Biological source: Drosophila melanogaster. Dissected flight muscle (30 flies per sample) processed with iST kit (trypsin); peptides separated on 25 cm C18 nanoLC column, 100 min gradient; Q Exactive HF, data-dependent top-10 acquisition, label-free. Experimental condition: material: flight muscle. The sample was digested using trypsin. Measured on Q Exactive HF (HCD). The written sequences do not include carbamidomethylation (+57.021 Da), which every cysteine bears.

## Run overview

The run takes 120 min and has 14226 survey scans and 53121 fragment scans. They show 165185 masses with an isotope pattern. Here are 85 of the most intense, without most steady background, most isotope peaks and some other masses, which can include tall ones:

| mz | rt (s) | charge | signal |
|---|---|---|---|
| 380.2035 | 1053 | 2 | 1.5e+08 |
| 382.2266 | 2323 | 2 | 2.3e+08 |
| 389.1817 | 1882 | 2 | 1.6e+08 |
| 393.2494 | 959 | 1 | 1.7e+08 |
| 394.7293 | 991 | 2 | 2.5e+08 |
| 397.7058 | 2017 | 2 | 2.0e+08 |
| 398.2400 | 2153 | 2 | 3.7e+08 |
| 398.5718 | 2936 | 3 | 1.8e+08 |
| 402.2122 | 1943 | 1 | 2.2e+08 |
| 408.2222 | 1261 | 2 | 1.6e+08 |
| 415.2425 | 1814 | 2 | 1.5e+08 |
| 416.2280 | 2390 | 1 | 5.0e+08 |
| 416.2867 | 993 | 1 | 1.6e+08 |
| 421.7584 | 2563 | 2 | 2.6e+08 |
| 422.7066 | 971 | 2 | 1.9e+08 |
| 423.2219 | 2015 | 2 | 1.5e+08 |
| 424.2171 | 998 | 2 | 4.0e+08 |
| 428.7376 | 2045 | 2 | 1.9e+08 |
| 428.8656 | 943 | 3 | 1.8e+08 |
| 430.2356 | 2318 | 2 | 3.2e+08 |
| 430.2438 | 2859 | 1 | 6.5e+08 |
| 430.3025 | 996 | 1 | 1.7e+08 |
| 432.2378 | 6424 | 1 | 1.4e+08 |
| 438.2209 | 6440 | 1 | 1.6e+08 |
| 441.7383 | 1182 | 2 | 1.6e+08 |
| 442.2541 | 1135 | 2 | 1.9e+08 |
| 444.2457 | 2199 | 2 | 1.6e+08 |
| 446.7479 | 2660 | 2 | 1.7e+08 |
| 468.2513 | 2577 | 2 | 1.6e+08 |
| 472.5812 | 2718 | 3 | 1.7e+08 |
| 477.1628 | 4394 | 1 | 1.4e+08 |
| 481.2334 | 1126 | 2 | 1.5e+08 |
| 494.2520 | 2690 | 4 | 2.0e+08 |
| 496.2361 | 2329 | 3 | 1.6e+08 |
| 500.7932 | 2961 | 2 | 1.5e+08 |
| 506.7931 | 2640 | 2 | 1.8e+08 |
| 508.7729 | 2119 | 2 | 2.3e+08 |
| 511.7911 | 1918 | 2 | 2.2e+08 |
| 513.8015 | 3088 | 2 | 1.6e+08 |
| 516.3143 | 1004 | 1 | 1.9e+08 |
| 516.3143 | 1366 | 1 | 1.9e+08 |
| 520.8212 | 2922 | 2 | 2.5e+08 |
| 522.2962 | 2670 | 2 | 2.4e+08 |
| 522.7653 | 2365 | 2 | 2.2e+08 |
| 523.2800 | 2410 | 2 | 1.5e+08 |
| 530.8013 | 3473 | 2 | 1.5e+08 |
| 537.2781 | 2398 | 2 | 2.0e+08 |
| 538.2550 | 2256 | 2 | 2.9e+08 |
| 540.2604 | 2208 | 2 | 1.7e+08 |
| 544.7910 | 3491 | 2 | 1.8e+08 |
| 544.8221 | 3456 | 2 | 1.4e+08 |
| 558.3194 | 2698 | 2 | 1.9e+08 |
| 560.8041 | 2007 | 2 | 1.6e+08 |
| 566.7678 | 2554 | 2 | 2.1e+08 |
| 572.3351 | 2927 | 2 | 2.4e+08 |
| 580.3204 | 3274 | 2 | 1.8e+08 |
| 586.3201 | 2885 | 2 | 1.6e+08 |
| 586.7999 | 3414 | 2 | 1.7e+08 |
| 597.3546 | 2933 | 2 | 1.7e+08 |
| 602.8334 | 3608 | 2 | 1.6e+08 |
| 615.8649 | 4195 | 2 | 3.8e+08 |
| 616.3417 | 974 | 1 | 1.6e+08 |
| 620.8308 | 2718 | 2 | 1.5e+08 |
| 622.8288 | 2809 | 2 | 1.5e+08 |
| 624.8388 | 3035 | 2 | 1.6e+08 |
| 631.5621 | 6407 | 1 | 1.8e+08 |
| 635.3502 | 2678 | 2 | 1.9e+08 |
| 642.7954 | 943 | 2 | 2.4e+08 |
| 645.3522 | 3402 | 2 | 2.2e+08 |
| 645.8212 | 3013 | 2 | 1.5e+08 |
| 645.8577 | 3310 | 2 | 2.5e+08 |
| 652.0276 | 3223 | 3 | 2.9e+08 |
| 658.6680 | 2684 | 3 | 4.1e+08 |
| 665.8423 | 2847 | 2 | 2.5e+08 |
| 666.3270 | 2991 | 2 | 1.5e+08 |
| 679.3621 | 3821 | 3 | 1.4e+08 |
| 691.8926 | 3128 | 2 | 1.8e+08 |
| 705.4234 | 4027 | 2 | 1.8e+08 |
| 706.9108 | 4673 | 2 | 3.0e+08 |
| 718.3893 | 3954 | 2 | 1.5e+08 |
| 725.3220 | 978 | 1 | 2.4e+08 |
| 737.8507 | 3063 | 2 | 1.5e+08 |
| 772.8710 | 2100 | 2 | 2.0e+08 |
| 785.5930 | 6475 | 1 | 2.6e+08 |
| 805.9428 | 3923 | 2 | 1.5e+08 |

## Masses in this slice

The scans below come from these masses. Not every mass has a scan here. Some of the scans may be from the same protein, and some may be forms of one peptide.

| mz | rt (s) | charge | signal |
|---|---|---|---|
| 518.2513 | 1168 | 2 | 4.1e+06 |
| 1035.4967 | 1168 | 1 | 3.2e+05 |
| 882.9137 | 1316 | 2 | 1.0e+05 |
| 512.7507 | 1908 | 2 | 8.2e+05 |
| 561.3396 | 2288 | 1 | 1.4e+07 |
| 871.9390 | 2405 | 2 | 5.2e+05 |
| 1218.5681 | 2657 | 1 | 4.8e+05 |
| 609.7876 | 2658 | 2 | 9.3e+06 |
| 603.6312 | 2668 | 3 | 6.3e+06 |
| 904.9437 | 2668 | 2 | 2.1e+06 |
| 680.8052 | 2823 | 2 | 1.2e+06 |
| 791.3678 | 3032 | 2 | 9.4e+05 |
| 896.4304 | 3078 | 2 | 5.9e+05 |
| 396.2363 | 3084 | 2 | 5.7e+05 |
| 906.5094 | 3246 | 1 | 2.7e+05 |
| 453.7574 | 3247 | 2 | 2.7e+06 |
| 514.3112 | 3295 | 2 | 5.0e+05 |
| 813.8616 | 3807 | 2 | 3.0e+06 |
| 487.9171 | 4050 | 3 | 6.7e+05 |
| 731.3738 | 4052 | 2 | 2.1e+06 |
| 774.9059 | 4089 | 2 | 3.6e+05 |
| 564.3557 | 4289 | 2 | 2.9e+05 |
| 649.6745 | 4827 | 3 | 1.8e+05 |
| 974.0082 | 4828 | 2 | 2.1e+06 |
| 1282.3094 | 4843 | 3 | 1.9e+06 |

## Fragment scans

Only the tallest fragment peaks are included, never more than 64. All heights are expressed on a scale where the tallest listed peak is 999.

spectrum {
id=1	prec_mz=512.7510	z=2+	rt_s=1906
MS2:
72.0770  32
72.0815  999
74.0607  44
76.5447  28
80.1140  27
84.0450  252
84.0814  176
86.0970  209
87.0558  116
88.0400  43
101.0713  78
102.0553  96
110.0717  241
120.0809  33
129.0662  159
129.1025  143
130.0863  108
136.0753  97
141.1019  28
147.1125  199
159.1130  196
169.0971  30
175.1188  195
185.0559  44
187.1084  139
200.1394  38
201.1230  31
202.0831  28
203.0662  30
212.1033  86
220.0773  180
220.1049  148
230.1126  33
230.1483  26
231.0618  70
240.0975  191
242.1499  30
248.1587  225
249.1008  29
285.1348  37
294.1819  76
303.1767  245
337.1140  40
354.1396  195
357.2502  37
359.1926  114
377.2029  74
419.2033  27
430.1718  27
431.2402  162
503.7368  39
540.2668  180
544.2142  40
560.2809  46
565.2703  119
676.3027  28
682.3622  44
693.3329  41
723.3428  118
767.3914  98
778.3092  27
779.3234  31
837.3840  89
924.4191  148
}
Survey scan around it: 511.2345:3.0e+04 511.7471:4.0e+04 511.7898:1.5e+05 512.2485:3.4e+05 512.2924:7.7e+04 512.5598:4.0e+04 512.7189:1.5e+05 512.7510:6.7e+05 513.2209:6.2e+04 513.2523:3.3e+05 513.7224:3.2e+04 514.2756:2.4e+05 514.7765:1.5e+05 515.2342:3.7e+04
Labelled peaks: immonium T at 74.0607; immonium E-18 at 84.0450; immonium K-17 at 84.0814; immonium L/I at 86.0970; immonium N at 87.0558; immonium Q at 101.0713; a1 at 102.0553; y1-18 at 129.1025; y1-17 at 130.0863; immonium Y at 136.0753; y1 at 147.1125; a2 at 230.1126; y2-18 at 230.1483; b2-18 at 240.0975; y2 at 248.1587; b3-18 at 354.1396; y3-18 at 359.1926; y3 at 377.2029; y4 at 540.2668; y6 at 767.3914
Likeliest peptide: EQNLYETK - secure

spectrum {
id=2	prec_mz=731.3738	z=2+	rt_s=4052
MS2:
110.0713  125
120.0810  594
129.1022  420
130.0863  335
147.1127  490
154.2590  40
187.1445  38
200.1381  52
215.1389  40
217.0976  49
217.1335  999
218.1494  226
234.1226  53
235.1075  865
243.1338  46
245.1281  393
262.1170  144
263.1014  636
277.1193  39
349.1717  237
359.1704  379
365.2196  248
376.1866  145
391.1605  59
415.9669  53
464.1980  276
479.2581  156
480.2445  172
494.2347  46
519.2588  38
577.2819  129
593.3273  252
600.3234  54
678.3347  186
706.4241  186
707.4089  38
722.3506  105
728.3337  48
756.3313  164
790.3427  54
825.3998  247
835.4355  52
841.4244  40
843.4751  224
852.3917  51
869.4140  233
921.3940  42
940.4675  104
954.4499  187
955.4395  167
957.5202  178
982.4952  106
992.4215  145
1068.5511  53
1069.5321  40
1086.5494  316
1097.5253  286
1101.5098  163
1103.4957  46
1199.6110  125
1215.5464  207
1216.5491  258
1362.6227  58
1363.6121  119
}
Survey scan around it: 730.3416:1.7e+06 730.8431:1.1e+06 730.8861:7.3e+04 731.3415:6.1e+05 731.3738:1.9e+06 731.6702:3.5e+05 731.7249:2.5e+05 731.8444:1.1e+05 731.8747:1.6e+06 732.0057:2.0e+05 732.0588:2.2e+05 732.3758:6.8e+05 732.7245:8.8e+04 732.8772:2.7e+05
Labelled peaks: immonium H at 110.0713; immonium F at 120.0810; y1-18 at 129.1022; y1-17 at 130.0863; y1 at 147.1127; y2-18 at 200.1381; internal IE-28 at 215.1389; y2 at 218.1494; a2 at 235.1075; internal IE at 243.1338; b2 at 263.1014; y3 at 365.2196; b3 at 376.1866; y8^2 at 479.2581; y4 at 480.2445; internal IENH at 494.2347; y5 at 593.3273; y10^2 at 600.3234; a6 at 728.3337; b6 at 756.3313; a7 at 841.4244; y7 at 843.4751; b7-17 at 852.3917; b7 at 869.4140; y8 at 957.5202; b8 at 982.4952; y9-18 at 1068.5511; y9-17 at 1069.5321; y9 at 1086.5494; b9 at 1097.5253
Likeliest peptide: DFIENHLLDFAK - secure

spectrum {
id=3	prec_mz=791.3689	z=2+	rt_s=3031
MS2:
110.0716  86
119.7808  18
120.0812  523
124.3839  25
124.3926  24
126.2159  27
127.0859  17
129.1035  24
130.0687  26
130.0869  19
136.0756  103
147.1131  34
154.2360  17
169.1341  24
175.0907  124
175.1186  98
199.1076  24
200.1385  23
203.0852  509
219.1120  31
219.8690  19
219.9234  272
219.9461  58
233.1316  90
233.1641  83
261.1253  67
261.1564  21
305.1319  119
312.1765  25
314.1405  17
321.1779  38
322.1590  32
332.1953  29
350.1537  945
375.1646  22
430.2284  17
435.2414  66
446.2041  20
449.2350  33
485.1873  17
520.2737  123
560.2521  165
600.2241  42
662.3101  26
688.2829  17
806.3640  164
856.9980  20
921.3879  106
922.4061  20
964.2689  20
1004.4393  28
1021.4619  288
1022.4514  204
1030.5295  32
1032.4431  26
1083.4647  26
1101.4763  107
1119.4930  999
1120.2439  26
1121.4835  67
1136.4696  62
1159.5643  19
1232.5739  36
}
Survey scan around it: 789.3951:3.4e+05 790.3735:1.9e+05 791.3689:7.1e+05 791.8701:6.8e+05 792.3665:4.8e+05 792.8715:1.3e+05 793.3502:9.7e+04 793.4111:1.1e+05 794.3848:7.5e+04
Labelled peaks: immonium F at 120.0812; y1-18 at 129.1035; y1-17 at 130.0869; y1 at 147.1131; a2 at 175.0907; internal PT at 199.1076; b2 at 203.0852; internal AF at 219.1120; y3 at 321.1779; a3 at 322.1590; internal AFL at 332.1953; b3 at 350.1537; y4 at 449.2350; y5 at 520.2737; y11^2 at 560.2521; internal PTDGND at 600.2241; y8 at 806.3640; y9 at 921.3879; y10-18 at 1004.4393; y11-18 at 1101.4763; y11 at 1119.4930; y12 at 1232.5739
Likeliest peptide: MAFLPTDGNDAQSSK - secure

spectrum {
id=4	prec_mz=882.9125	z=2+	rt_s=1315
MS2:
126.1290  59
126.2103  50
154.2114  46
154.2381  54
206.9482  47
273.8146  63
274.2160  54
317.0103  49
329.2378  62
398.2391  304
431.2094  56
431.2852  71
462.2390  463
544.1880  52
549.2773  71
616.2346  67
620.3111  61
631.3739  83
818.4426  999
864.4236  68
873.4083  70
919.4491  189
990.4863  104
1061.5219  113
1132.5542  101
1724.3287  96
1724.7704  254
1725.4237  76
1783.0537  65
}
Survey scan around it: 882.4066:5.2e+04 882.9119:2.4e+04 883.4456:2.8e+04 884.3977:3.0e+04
Labelled peaks: y4-17 at 431.2094; p-18^2 at 873.4083; y9 at 919.4491; y10 at 990.4863; y11 at 1061.5219; y12 at 1132.5542
Likeliest peptide: QSSSGGGAAAAGQTGQATEK selected as M+1 - uncertain

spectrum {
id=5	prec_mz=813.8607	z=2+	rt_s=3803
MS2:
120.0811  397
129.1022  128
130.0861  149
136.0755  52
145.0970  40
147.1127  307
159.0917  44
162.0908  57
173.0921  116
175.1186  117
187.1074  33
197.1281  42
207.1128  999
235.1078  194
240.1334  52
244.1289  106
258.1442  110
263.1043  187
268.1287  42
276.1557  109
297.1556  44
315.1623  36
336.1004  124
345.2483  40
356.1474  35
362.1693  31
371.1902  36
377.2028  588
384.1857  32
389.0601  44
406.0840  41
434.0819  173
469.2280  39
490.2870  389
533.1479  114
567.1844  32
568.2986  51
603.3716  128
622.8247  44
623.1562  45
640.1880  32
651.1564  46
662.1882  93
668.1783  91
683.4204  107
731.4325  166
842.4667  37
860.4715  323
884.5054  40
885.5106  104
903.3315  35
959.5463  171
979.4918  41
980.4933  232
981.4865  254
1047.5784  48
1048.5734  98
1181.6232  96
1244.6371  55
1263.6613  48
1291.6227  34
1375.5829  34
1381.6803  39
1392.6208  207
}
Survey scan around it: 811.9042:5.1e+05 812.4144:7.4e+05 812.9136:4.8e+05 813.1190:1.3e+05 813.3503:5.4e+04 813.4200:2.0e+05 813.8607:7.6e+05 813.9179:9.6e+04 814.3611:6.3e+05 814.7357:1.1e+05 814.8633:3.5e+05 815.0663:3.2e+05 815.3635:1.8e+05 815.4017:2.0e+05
Labelled peaks: no assignments
Likeliest peptide: not identified

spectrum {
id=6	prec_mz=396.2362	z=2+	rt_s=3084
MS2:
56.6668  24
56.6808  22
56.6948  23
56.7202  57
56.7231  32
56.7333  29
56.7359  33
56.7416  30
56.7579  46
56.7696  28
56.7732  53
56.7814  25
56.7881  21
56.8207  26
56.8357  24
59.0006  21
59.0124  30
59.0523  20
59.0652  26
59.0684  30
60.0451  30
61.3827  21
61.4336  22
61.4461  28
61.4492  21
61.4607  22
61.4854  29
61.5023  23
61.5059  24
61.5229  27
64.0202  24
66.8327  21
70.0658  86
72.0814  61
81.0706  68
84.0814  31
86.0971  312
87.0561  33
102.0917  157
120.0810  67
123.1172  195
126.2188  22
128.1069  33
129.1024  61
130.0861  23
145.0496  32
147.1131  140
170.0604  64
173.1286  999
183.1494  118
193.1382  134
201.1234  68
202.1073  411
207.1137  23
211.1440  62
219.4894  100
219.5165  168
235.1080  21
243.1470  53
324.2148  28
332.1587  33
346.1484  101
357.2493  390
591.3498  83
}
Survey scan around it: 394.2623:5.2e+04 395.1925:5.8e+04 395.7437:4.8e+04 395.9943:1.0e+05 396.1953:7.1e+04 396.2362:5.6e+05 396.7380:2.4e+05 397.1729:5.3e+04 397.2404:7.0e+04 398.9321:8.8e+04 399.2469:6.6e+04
Labelled peaks: a1 at 60.0451; immonium P at 70.0658; immonium K-17 at 84.0814; immonium L/I at 86.0971; immonium F at 120.0810; y1-18 at 129.1024; y1-17 at 130.0861; y1 at 147.1131; a2 at 173.1286; internal PI-28 at 183.1494; b2 at 201.1234; internal SF-28 at 207.1137; internal PI at 211.1440; internal SF at 235.1080; internal SFP at 332.1587; y3 at 357.2493; y5 at 591.3498
Likeliest peptide: SISFPIK - uncertain

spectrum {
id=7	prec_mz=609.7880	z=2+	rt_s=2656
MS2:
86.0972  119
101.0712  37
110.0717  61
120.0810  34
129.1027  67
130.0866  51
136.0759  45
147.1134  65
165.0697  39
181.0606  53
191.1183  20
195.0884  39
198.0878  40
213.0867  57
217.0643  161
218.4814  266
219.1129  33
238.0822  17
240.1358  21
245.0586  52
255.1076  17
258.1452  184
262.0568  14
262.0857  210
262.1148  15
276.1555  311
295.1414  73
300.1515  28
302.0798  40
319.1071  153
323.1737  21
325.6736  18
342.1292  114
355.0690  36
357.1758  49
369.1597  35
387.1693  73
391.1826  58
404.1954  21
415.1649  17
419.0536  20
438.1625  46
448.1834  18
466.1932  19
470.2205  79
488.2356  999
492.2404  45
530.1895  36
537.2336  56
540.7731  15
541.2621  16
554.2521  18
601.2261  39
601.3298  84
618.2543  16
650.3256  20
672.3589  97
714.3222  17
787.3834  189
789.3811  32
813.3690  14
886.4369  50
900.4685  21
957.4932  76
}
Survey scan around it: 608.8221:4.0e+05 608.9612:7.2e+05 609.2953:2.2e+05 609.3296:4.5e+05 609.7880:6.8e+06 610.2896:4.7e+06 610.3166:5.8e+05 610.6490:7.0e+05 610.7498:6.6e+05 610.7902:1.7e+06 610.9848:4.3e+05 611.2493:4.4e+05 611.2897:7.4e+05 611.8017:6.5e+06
Labelled peaks: immonium L/I at 86.0972; y1-18 at 129.1027; y1-17 at 130.0866; y1 at 147.1134; b2-64 at 198.0878; internal PD at 213.0867; b2-17 at 245.0586; b3-64 at 255.1076; y2-18 at 258.1452; b2 at 262.0857; y2 at 276.1555; b3-17 at 302.0798; b3 at 319.1071; internal PDE at 342.1292; internal GLDA at 357.1758; y3 at 391.1826; b4-17 at 415.1649; y4-18 at 470.2205; y4 at 488.2356; b5-17 at 530.1895; b6-17 at 601.2261; b6 at 618.2543; y6 at 672.3589; y7 at 787.3834; y8 at 900.4685; y9 at 957.4932
Likeliest peptide: M[Oxidation]NGLDAIPDEK - secure

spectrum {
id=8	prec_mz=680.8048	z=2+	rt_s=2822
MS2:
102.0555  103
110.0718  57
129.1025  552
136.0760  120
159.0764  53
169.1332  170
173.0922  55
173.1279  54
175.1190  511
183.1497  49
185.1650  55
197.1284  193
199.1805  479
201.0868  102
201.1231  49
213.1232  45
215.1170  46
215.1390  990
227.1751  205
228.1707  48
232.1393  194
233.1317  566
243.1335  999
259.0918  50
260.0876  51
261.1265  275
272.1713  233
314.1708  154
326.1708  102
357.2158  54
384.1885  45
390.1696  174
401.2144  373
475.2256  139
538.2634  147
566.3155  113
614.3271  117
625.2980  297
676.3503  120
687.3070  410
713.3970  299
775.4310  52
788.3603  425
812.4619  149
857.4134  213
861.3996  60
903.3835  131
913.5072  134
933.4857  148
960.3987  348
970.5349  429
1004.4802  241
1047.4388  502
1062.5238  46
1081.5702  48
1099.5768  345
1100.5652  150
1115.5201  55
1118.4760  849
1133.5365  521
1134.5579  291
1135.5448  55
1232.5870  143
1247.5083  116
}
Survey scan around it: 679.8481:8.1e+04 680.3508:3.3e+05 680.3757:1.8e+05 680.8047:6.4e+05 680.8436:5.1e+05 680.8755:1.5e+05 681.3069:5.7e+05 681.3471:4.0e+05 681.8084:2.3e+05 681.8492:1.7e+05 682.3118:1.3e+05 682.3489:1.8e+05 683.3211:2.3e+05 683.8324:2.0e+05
Labelled peaks: immonium E at 102.0555; immonium Y at 136.0760; y1 at 175.1190; a2 at 215.1390; b2 at 243.1335; internal SGD at 260.0876; b3 at 314.1708; y4 at 538.2634; y5 at 625.2980; y6 at 788.3603; y7 at 903.3835; y8 at 960.3987; y9 at 1047.4388; y10 at 1118.4760; y11 at 1247.5083
Likeliest peptide: LEASGDYSFTDR - secure
Probable second peptide in the scan: KVEFGLPDQDGR [z=2] - b2 at 228.1707; y2 at 232.1393; b3 at 357.2158; y4 at 475.2256; y6 at 687.3070; y8 at 857.4134; y9 at 1004.4802; y11 at 1232.5870

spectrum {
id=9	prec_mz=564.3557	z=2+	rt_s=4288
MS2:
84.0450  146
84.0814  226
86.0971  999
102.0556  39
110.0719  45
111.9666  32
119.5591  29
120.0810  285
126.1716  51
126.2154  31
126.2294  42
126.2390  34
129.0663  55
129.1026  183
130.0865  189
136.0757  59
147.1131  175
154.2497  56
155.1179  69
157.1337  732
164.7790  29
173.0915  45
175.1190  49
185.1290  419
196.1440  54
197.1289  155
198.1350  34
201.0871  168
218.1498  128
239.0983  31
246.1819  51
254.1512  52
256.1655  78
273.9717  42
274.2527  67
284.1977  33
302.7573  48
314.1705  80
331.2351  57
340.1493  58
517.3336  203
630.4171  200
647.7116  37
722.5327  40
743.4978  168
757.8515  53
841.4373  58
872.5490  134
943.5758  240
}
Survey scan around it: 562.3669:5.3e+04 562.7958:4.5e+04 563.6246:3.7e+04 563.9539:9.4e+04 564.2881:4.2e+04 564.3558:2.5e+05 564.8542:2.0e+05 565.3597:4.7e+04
Labelled peaks: immonium E-18 at 84.0450; immonium K-17 at 84.0814; immonium L/I at 86.0971; immonium E at 102.0556; y1-18 at 129.1026; y1-17 at 130.0865; y1 at 147.1131; a2 at 157.1337; internal AE-28 at 173.0915; b2 at 185.1290; internal AE at 201.0871; y2 at 246.1819; b3 at 256.1655; internal LLG at 284.1977; internal LAE at 314.1705; y5 at 517.3336; y6 at 630.4171; y7 at 743.4978; y8 at 872.5490; y9 at 943.5758
Likeliest peptide: ALAELLGTLVK - secure

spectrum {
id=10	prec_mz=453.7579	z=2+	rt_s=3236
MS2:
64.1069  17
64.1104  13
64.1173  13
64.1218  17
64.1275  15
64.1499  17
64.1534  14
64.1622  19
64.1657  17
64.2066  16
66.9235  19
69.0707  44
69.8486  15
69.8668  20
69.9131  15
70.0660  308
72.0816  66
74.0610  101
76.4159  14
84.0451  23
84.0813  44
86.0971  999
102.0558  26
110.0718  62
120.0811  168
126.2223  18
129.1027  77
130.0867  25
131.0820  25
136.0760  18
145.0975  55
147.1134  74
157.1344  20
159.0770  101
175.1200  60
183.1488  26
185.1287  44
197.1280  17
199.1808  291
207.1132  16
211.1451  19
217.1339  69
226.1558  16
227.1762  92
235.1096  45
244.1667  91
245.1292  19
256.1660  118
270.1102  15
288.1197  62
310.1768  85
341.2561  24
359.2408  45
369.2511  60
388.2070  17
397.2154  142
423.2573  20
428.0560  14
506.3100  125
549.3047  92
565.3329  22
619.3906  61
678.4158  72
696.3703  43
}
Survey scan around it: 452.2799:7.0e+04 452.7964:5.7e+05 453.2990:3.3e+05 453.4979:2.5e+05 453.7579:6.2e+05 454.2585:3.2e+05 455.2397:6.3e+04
Labelled peaks: a1 at 74.0610; immonium E-18 at 84.0451; immonium L/I at 86.0971; immonium E at 102.0558; immonium F at 120.0811; a2 at 131.0820; internal AL-28 at 157.1344; b2 at 159.0770; y1 at 175.1200; internal AL at 185.1287; b3-18 at 270.1102; b3 at 288.1197; y3 at 359.2408; y4 at 506.3100; y5 at 619.3906
Likeliest peptide: TGELFALR - probable; alternatively IPFTGFPK - outside chance
The evidence is split between these peptides.

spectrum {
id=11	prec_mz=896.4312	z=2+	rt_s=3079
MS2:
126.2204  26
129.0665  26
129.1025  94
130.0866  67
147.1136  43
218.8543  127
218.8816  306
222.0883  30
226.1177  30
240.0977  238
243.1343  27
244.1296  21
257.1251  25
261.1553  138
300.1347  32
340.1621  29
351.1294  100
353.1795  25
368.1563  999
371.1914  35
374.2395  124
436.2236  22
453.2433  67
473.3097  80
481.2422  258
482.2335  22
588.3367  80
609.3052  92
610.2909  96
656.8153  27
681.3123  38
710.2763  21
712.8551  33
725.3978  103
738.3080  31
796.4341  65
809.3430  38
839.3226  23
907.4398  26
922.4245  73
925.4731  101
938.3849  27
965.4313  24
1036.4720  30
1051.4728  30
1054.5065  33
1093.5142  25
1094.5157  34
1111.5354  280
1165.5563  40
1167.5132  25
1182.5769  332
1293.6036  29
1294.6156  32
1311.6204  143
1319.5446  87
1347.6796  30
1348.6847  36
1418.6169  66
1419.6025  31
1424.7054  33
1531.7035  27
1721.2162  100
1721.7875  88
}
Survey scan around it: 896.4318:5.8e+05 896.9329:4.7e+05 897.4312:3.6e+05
Labelled peaks: internal AG at 129.0665; y1-18 at 129.1025; y1-17 at 130.0866; y1 at 147.1136; b2-18 at 222.0883; b2 at 240.0977; internal LE at 243.1343; y2-17 at 244.1296; internal QQ at 257.1251; y2 at 261.1553; a3 at 340.1621; b3-17 at 351.1294; internal QLE-18 at 353.1795; b3 at 368.1563; internal QLE at 371.1914; y3 at 374.2395; a4 at 453.2433; y4 at 473.3097; b4 at 481.2422; y5 at 588.3367; b5 at 610.2909; b6 at 681.3123; y13^2 at 712.8551; y6 at 725.3978; y7 at 796.4341; y8 at 925.4731; y9 at 1054.5065; y10-18 at 1093.5142; y10-17 at 1094.5157; y10 at 1111.5354; y11-17 at 1165.5563; y11 at 1182.5769; y12-18 at 1293.6036; y12-18 isotope at 1294.6156; y12 at 1311.6204; b12 at 1319.5446; b13 at 1418.6169; y13 at 1424.7054; b14 at 1531.7035
Likeliest peptide: [Gln->pyro-Glu]-QQQLEAGEEAHDVLNK - secure

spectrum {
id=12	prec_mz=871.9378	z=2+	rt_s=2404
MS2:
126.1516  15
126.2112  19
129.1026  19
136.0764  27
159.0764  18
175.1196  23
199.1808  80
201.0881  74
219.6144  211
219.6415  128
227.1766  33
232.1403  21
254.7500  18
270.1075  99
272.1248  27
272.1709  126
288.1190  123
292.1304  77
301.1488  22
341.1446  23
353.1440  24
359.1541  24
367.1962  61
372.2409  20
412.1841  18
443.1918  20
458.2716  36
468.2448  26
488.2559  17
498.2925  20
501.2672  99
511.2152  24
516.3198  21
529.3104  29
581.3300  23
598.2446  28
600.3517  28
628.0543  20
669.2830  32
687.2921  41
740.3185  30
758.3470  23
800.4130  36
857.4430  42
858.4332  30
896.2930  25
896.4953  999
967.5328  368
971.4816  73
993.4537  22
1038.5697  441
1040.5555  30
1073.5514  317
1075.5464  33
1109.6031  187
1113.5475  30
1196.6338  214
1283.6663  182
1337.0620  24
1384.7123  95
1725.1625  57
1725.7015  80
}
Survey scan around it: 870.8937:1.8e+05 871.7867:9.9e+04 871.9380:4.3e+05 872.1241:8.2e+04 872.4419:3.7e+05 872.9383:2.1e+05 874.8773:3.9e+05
Labelled peaks: b2 at 159.0764; y1 at 175.1196; internal EA at 201.0881; b3-18 at 270.1075; y2 at 272.1709; b3 at 288.1190; internal SAAA at 301.1488; b4-18 at 341.1446; b4 at 359.1541; y4 at 458.2716; y5 at 529.3104; y6 at 600.3517; b8-18 at 687.2921; y9 at 896.4953; y10 at 967.5328; y11 at 1038.5697; y12 at 1109.6031; y13 at 1196.6338; y14 at 1283.6663; y15 at 1384.7123
Likeliest peptide: ASEATSSAAAPAQAASVPR - secure

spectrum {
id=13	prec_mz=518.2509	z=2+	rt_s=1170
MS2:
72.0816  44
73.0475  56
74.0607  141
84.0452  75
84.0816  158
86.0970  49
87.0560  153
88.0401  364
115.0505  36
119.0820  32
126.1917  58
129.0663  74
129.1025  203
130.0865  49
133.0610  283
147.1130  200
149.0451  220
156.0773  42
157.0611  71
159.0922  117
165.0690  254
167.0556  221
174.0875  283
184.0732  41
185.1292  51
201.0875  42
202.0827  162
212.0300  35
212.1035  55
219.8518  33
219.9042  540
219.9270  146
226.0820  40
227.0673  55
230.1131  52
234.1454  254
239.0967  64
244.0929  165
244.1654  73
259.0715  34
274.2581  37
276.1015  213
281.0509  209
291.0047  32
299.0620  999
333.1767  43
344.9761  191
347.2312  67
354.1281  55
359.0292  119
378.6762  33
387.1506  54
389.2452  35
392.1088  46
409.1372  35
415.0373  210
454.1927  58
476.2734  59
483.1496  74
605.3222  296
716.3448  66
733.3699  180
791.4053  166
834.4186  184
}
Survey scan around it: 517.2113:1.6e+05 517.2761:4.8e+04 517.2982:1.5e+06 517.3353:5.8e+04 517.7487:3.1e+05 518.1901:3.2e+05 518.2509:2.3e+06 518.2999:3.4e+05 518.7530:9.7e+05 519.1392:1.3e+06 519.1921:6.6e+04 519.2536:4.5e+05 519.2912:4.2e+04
Labelled peaks: immonium T at 74.0607; immonium E-18 at 84.0452; immonium K-17 at 84.0816; immonium L/I at 86.0970; a1 at 87.0560; y1-18 at 129.1025; y1-17 at 130.0865; y1 at 147.1130; a2 at 174.0875; b2-18 at 184.0732; b2 at 202.0827; y2 at 234.1454; y3 at 347.2312; internal QEE at 387.1506; y4 at 476.2734; y5 at 605.3222; y6-17 at 716.3448; y6 at 733.3699; y7 at 834.4186
Likeliest peptide: NSTQEEISK - secure

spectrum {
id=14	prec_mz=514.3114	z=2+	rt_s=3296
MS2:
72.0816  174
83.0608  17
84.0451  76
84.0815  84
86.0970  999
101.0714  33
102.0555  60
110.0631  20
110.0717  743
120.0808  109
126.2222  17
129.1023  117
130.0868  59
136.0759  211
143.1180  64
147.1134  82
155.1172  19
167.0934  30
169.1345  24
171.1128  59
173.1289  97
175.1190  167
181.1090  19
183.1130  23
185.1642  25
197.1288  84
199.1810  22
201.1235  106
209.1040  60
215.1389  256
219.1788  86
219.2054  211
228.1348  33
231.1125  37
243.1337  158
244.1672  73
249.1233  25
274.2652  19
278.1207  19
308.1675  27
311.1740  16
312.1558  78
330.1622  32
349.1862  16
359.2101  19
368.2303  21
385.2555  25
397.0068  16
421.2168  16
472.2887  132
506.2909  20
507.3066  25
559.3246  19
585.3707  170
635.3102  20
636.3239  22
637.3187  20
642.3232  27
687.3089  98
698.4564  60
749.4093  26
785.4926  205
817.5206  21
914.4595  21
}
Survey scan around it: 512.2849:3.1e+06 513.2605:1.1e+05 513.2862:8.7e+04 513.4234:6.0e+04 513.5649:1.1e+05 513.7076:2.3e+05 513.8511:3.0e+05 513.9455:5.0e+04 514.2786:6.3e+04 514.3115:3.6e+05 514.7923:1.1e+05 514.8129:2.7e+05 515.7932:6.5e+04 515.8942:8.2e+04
Labelled peaks: immonium E-18 at 84.0451; immonium L/I at 86.0970; immonium E at 102.0555; internal SI-28 at 173.1289; y1 at 175.1190; internal SI-18 at 183.1130; internal SI at 201.1235; a2 at 215.1389; y4-17^2 at 228.1348; b2 at 243.1337; b3-18 at 312.1558; b3 at 330.1622; y3-17 at 368.2303; y3 at 385.2555; y4 at 472.2887; y5 at 585.3707; y6 at 698.4564; y7 at 785.4926
Likeliest peptide: LESILSPIR - secure

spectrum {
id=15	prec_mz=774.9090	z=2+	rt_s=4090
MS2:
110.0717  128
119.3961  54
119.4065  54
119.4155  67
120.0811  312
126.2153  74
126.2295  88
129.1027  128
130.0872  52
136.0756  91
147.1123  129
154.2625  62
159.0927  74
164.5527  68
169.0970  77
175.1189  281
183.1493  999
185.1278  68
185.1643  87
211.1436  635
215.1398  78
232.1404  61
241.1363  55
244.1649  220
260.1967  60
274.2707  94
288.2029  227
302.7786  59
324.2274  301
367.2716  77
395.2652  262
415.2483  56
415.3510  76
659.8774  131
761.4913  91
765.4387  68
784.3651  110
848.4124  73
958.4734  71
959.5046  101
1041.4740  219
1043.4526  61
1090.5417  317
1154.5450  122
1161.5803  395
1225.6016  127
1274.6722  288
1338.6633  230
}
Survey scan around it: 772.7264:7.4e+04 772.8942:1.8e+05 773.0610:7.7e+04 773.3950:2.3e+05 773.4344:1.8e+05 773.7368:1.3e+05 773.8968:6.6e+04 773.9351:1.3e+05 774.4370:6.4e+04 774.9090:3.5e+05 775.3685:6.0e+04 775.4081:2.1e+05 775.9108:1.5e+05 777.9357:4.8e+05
Labelled peaks: immonium Y at 136.0756; y1 at 175.1189; a2 at 183.1493; internal LA at 185.1278; b2 at 211.1436; y2 at 232.1404; b3 at 324.2274; a4 at 367.2716; b4 at 395.2652; y6 at 784.3651; y8 at 1041.4740; y9 at 1154.5450; y11-64 at 1274.6722; y11 at 1338.6633
Likeliest peptide: PILALEQYIM[Oxidation]EGR - secure

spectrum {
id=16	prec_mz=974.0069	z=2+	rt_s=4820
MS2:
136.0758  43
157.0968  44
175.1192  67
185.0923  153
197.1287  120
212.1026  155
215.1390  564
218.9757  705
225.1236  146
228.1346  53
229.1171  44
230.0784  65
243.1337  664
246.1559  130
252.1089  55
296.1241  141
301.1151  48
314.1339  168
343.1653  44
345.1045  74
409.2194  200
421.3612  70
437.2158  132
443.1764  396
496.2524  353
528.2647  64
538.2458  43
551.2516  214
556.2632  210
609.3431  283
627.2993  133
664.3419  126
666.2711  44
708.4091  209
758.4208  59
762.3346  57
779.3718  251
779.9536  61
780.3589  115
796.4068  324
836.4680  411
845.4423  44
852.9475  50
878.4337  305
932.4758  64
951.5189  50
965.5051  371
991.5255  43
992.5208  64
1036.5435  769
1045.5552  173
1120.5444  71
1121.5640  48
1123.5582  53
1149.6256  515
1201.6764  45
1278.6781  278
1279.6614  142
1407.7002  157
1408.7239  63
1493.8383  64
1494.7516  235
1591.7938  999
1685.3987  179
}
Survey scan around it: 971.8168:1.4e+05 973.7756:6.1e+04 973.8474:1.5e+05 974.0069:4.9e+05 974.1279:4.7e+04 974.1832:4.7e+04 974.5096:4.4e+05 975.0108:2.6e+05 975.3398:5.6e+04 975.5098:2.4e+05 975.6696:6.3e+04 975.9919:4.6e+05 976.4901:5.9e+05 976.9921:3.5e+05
Labelled peaks: immonium Y at 136.0758; internal PS-28 at 157.0968; y1 at 175.1192; internal PS at 185.0923; a2 at 215.1390; b2-18 at 225.1236; internal QV at 228.1346; b2 at 243.1337; y2 at 246.1559; internal PSE-18 at 296.1241; internal PSE at 314.1339; y3 at 409.2194; internal PSEE at 443.1764; y4 at 496.2524; internal PSEEL at 556.2632; y5 at 609.3431; internal PSEELA at 627.2993; y6 at 708.4091; y14^2 at 796.4068; y7 at 836.4680; y15^2 at 852.9475; y8 at 965.5051; y9 at 1036.5435; y10 at 1149.6256; y11 at 1278.6781; y12 at 1407.7002; y13 at 1494.7516; y14 at 1591.7938
Likeliest peptide: ELLPSEELAEQVLSYAR - secure

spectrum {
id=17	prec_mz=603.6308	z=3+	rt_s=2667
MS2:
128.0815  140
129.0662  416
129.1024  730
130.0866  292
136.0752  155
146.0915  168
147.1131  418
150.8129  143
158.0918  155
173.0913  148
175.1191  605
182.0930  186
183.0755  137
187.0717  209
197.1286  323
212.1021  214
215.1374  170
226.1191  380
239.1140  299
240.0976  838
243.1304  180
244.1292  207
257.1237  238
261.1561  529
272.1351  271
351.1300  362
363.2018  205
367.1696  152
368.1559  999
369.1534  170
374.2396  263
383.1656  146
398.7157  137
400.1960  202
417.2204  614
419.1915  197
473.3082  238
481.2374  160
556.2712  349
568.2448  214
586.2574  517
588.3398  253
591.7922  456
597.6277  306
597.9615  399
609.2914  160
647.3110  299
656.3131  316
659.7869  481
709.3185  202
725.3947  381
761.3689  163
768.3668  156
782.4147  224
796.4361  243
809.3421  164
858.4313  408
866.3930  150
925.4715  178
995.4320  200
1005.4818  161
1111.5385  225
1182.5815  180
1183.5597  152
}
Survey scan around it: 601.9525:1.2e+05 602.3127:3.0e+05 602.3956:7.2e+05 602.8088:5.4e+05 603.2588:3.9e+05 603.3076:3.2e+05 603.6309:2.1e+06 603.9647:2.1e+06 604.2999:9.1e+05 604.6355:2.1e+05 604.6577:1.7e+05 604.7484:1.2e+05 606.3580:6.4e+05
Against scan 11, this peptide measures about 17.02 Da heavier. Shared peaks include scan 11's y3, y4, y5, y6, y7, y8, y10 and y11. Shifted by that mass: scan 11's b2 to 257.1237.
Labelled peaks: internal AG at 129.0662; y1-18 at 129.1024; y1-17 at 130.0866; y1 at 147.1131; internal GE at 187.0717; b2-18 at 239.1140; b2-17 at 240.0976; y2-17 at 244.1292; b2 at 257.1237; y2 at 261.1561; y6^2 at 363.2018; b3-18 at 367.1696; b3-17 at 368.1559; y3 at 374.2396; y7^2 at 398.7157; y4 at 473.3082; b4-17 at 481.2374; y10^2 at 556.2712; y5 at 588.3398; y11^2 at 591.7922; p-18^3 at 597.6277; p-17^3 at 597.9615; y12-18^2 at 647.3110; y12^2 at 656.3131; b12-18^2 at 659.7869; b13-18^2 at 709.3185; y6 at 725.3947; y14-17^2 at 768.3668; y7 at 796.4361; b8-18 at 866.3930; y8 at 925.4715; b9-18 at 995.4320; y10 at 1111.5385; y11 at 1182.5815
Likeliest peptide: QQQLEAGEEAHDVLNK - secure

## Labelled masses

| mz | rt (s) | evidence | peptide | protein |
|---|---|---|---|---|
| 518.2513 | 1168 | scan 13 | NSTQEEISK | mRpL43 |
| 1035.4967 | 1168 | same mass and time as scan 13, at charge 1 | NSTQEEISK | mRpL43 |
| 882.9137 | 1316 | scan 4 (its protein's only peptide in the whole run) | QSSSGGGAAAAGQTGQATEK selected as M+1 (uncertain) | HUWE1, if the peptide is right (rests on one peptide) |
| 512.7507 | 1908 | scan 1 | EQNLYETK | GM02445p (Q9VXQ8) |
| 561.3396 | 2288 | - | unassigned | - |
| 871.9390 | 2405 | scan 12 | ASEATSSAAAPAQAASVPR | GM02445p (Q9VXQ8) |
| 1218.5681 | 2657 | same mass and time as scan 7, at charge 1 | M[Oxidation]NGLDAIPDEK | NADH dehydrogenase [ubiquinone] 1 alpha subcomplex subunit 1 (Q8SXW2) |
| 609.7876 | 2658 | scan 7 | M[Oxidation]NGLDAIPDEK | NADH dehydrogenase [ubiquinone] 1 alpha subcomplex subunit 1 (Q8SXW2) |
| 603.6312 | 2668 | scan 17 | QQQLEAGEEAHDVLNK | mRpL43 |
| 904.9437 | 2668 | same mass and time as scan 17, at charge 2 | QQQLEAGEEAHDVLNK | mRpL43 |
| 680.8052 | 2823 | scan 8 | LEASGDYSFTDR | Rpn12 |
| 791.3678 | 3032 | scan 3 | MAFLPTDGNDAQSSK | Rpn12 |
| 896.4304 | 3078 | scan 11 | [Gln->pyro-Glu]-QQQLEAGEEAHDVLNK | mRpL43 |
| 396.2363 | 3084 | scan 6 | SISFPIK (uncertain) | orb2, if the peptide is right |
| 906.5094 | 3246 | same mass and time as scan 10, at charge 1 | TGELFALR | GM02445p (Q9VXQ8) |
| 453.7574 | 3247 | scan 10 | TGELFALR | GM02445p (Q9VXQ8) |
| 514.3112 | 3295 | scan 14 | LESILSPIR | GM02445p (Q9VXQ8) |
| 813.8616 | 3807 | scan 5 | unassigned | - |
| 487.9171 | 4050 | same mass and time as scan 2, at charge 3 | DFIENHLLDFAK | mRpL43 |
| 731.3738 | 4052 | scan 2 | DFIENHLLDFAK | mRpL43 |
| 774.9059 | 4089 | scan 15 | PILALEQYIM[Oxidation]EGR | Rpn12 |
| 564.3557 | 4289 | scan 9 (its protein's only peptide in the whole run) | ALAELLGTLVK | HUWE1 (rests on one peptide) |
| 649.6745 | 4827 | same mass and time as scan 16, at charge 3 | ELLPSEELAEQVLSYAR | Rpn12 |
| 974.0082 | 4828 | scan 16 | ELLPSEELAEQVLSYAR | Rpn12 |
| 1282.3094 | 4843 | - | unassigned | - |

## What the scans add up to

- Scans 1, 10, 12 and 14: 4 peptides of GM02445p (Dmel\CG11679, Q9VXQ8). These scans cover residues 36-54, 71-79, 121-128 and 302-309 of its 420 residues.
- Scans 2, 11, 13 and 17: 3 peptides of Large ribosomal subunit protein mL43 (mRpL43, Q9W1L1). These scans cover residues 47-58, 93-101 and 173-188 of its 192 residues.
- Scans 3, 8, 15 and 16: 4 peptides of 26S proteasome non-ATPase regulatory subunit 8 (Rpn12, Q9V436). These scans cover residues 39-53, 143-155, 225-236 and 242-258 of its 264 residues.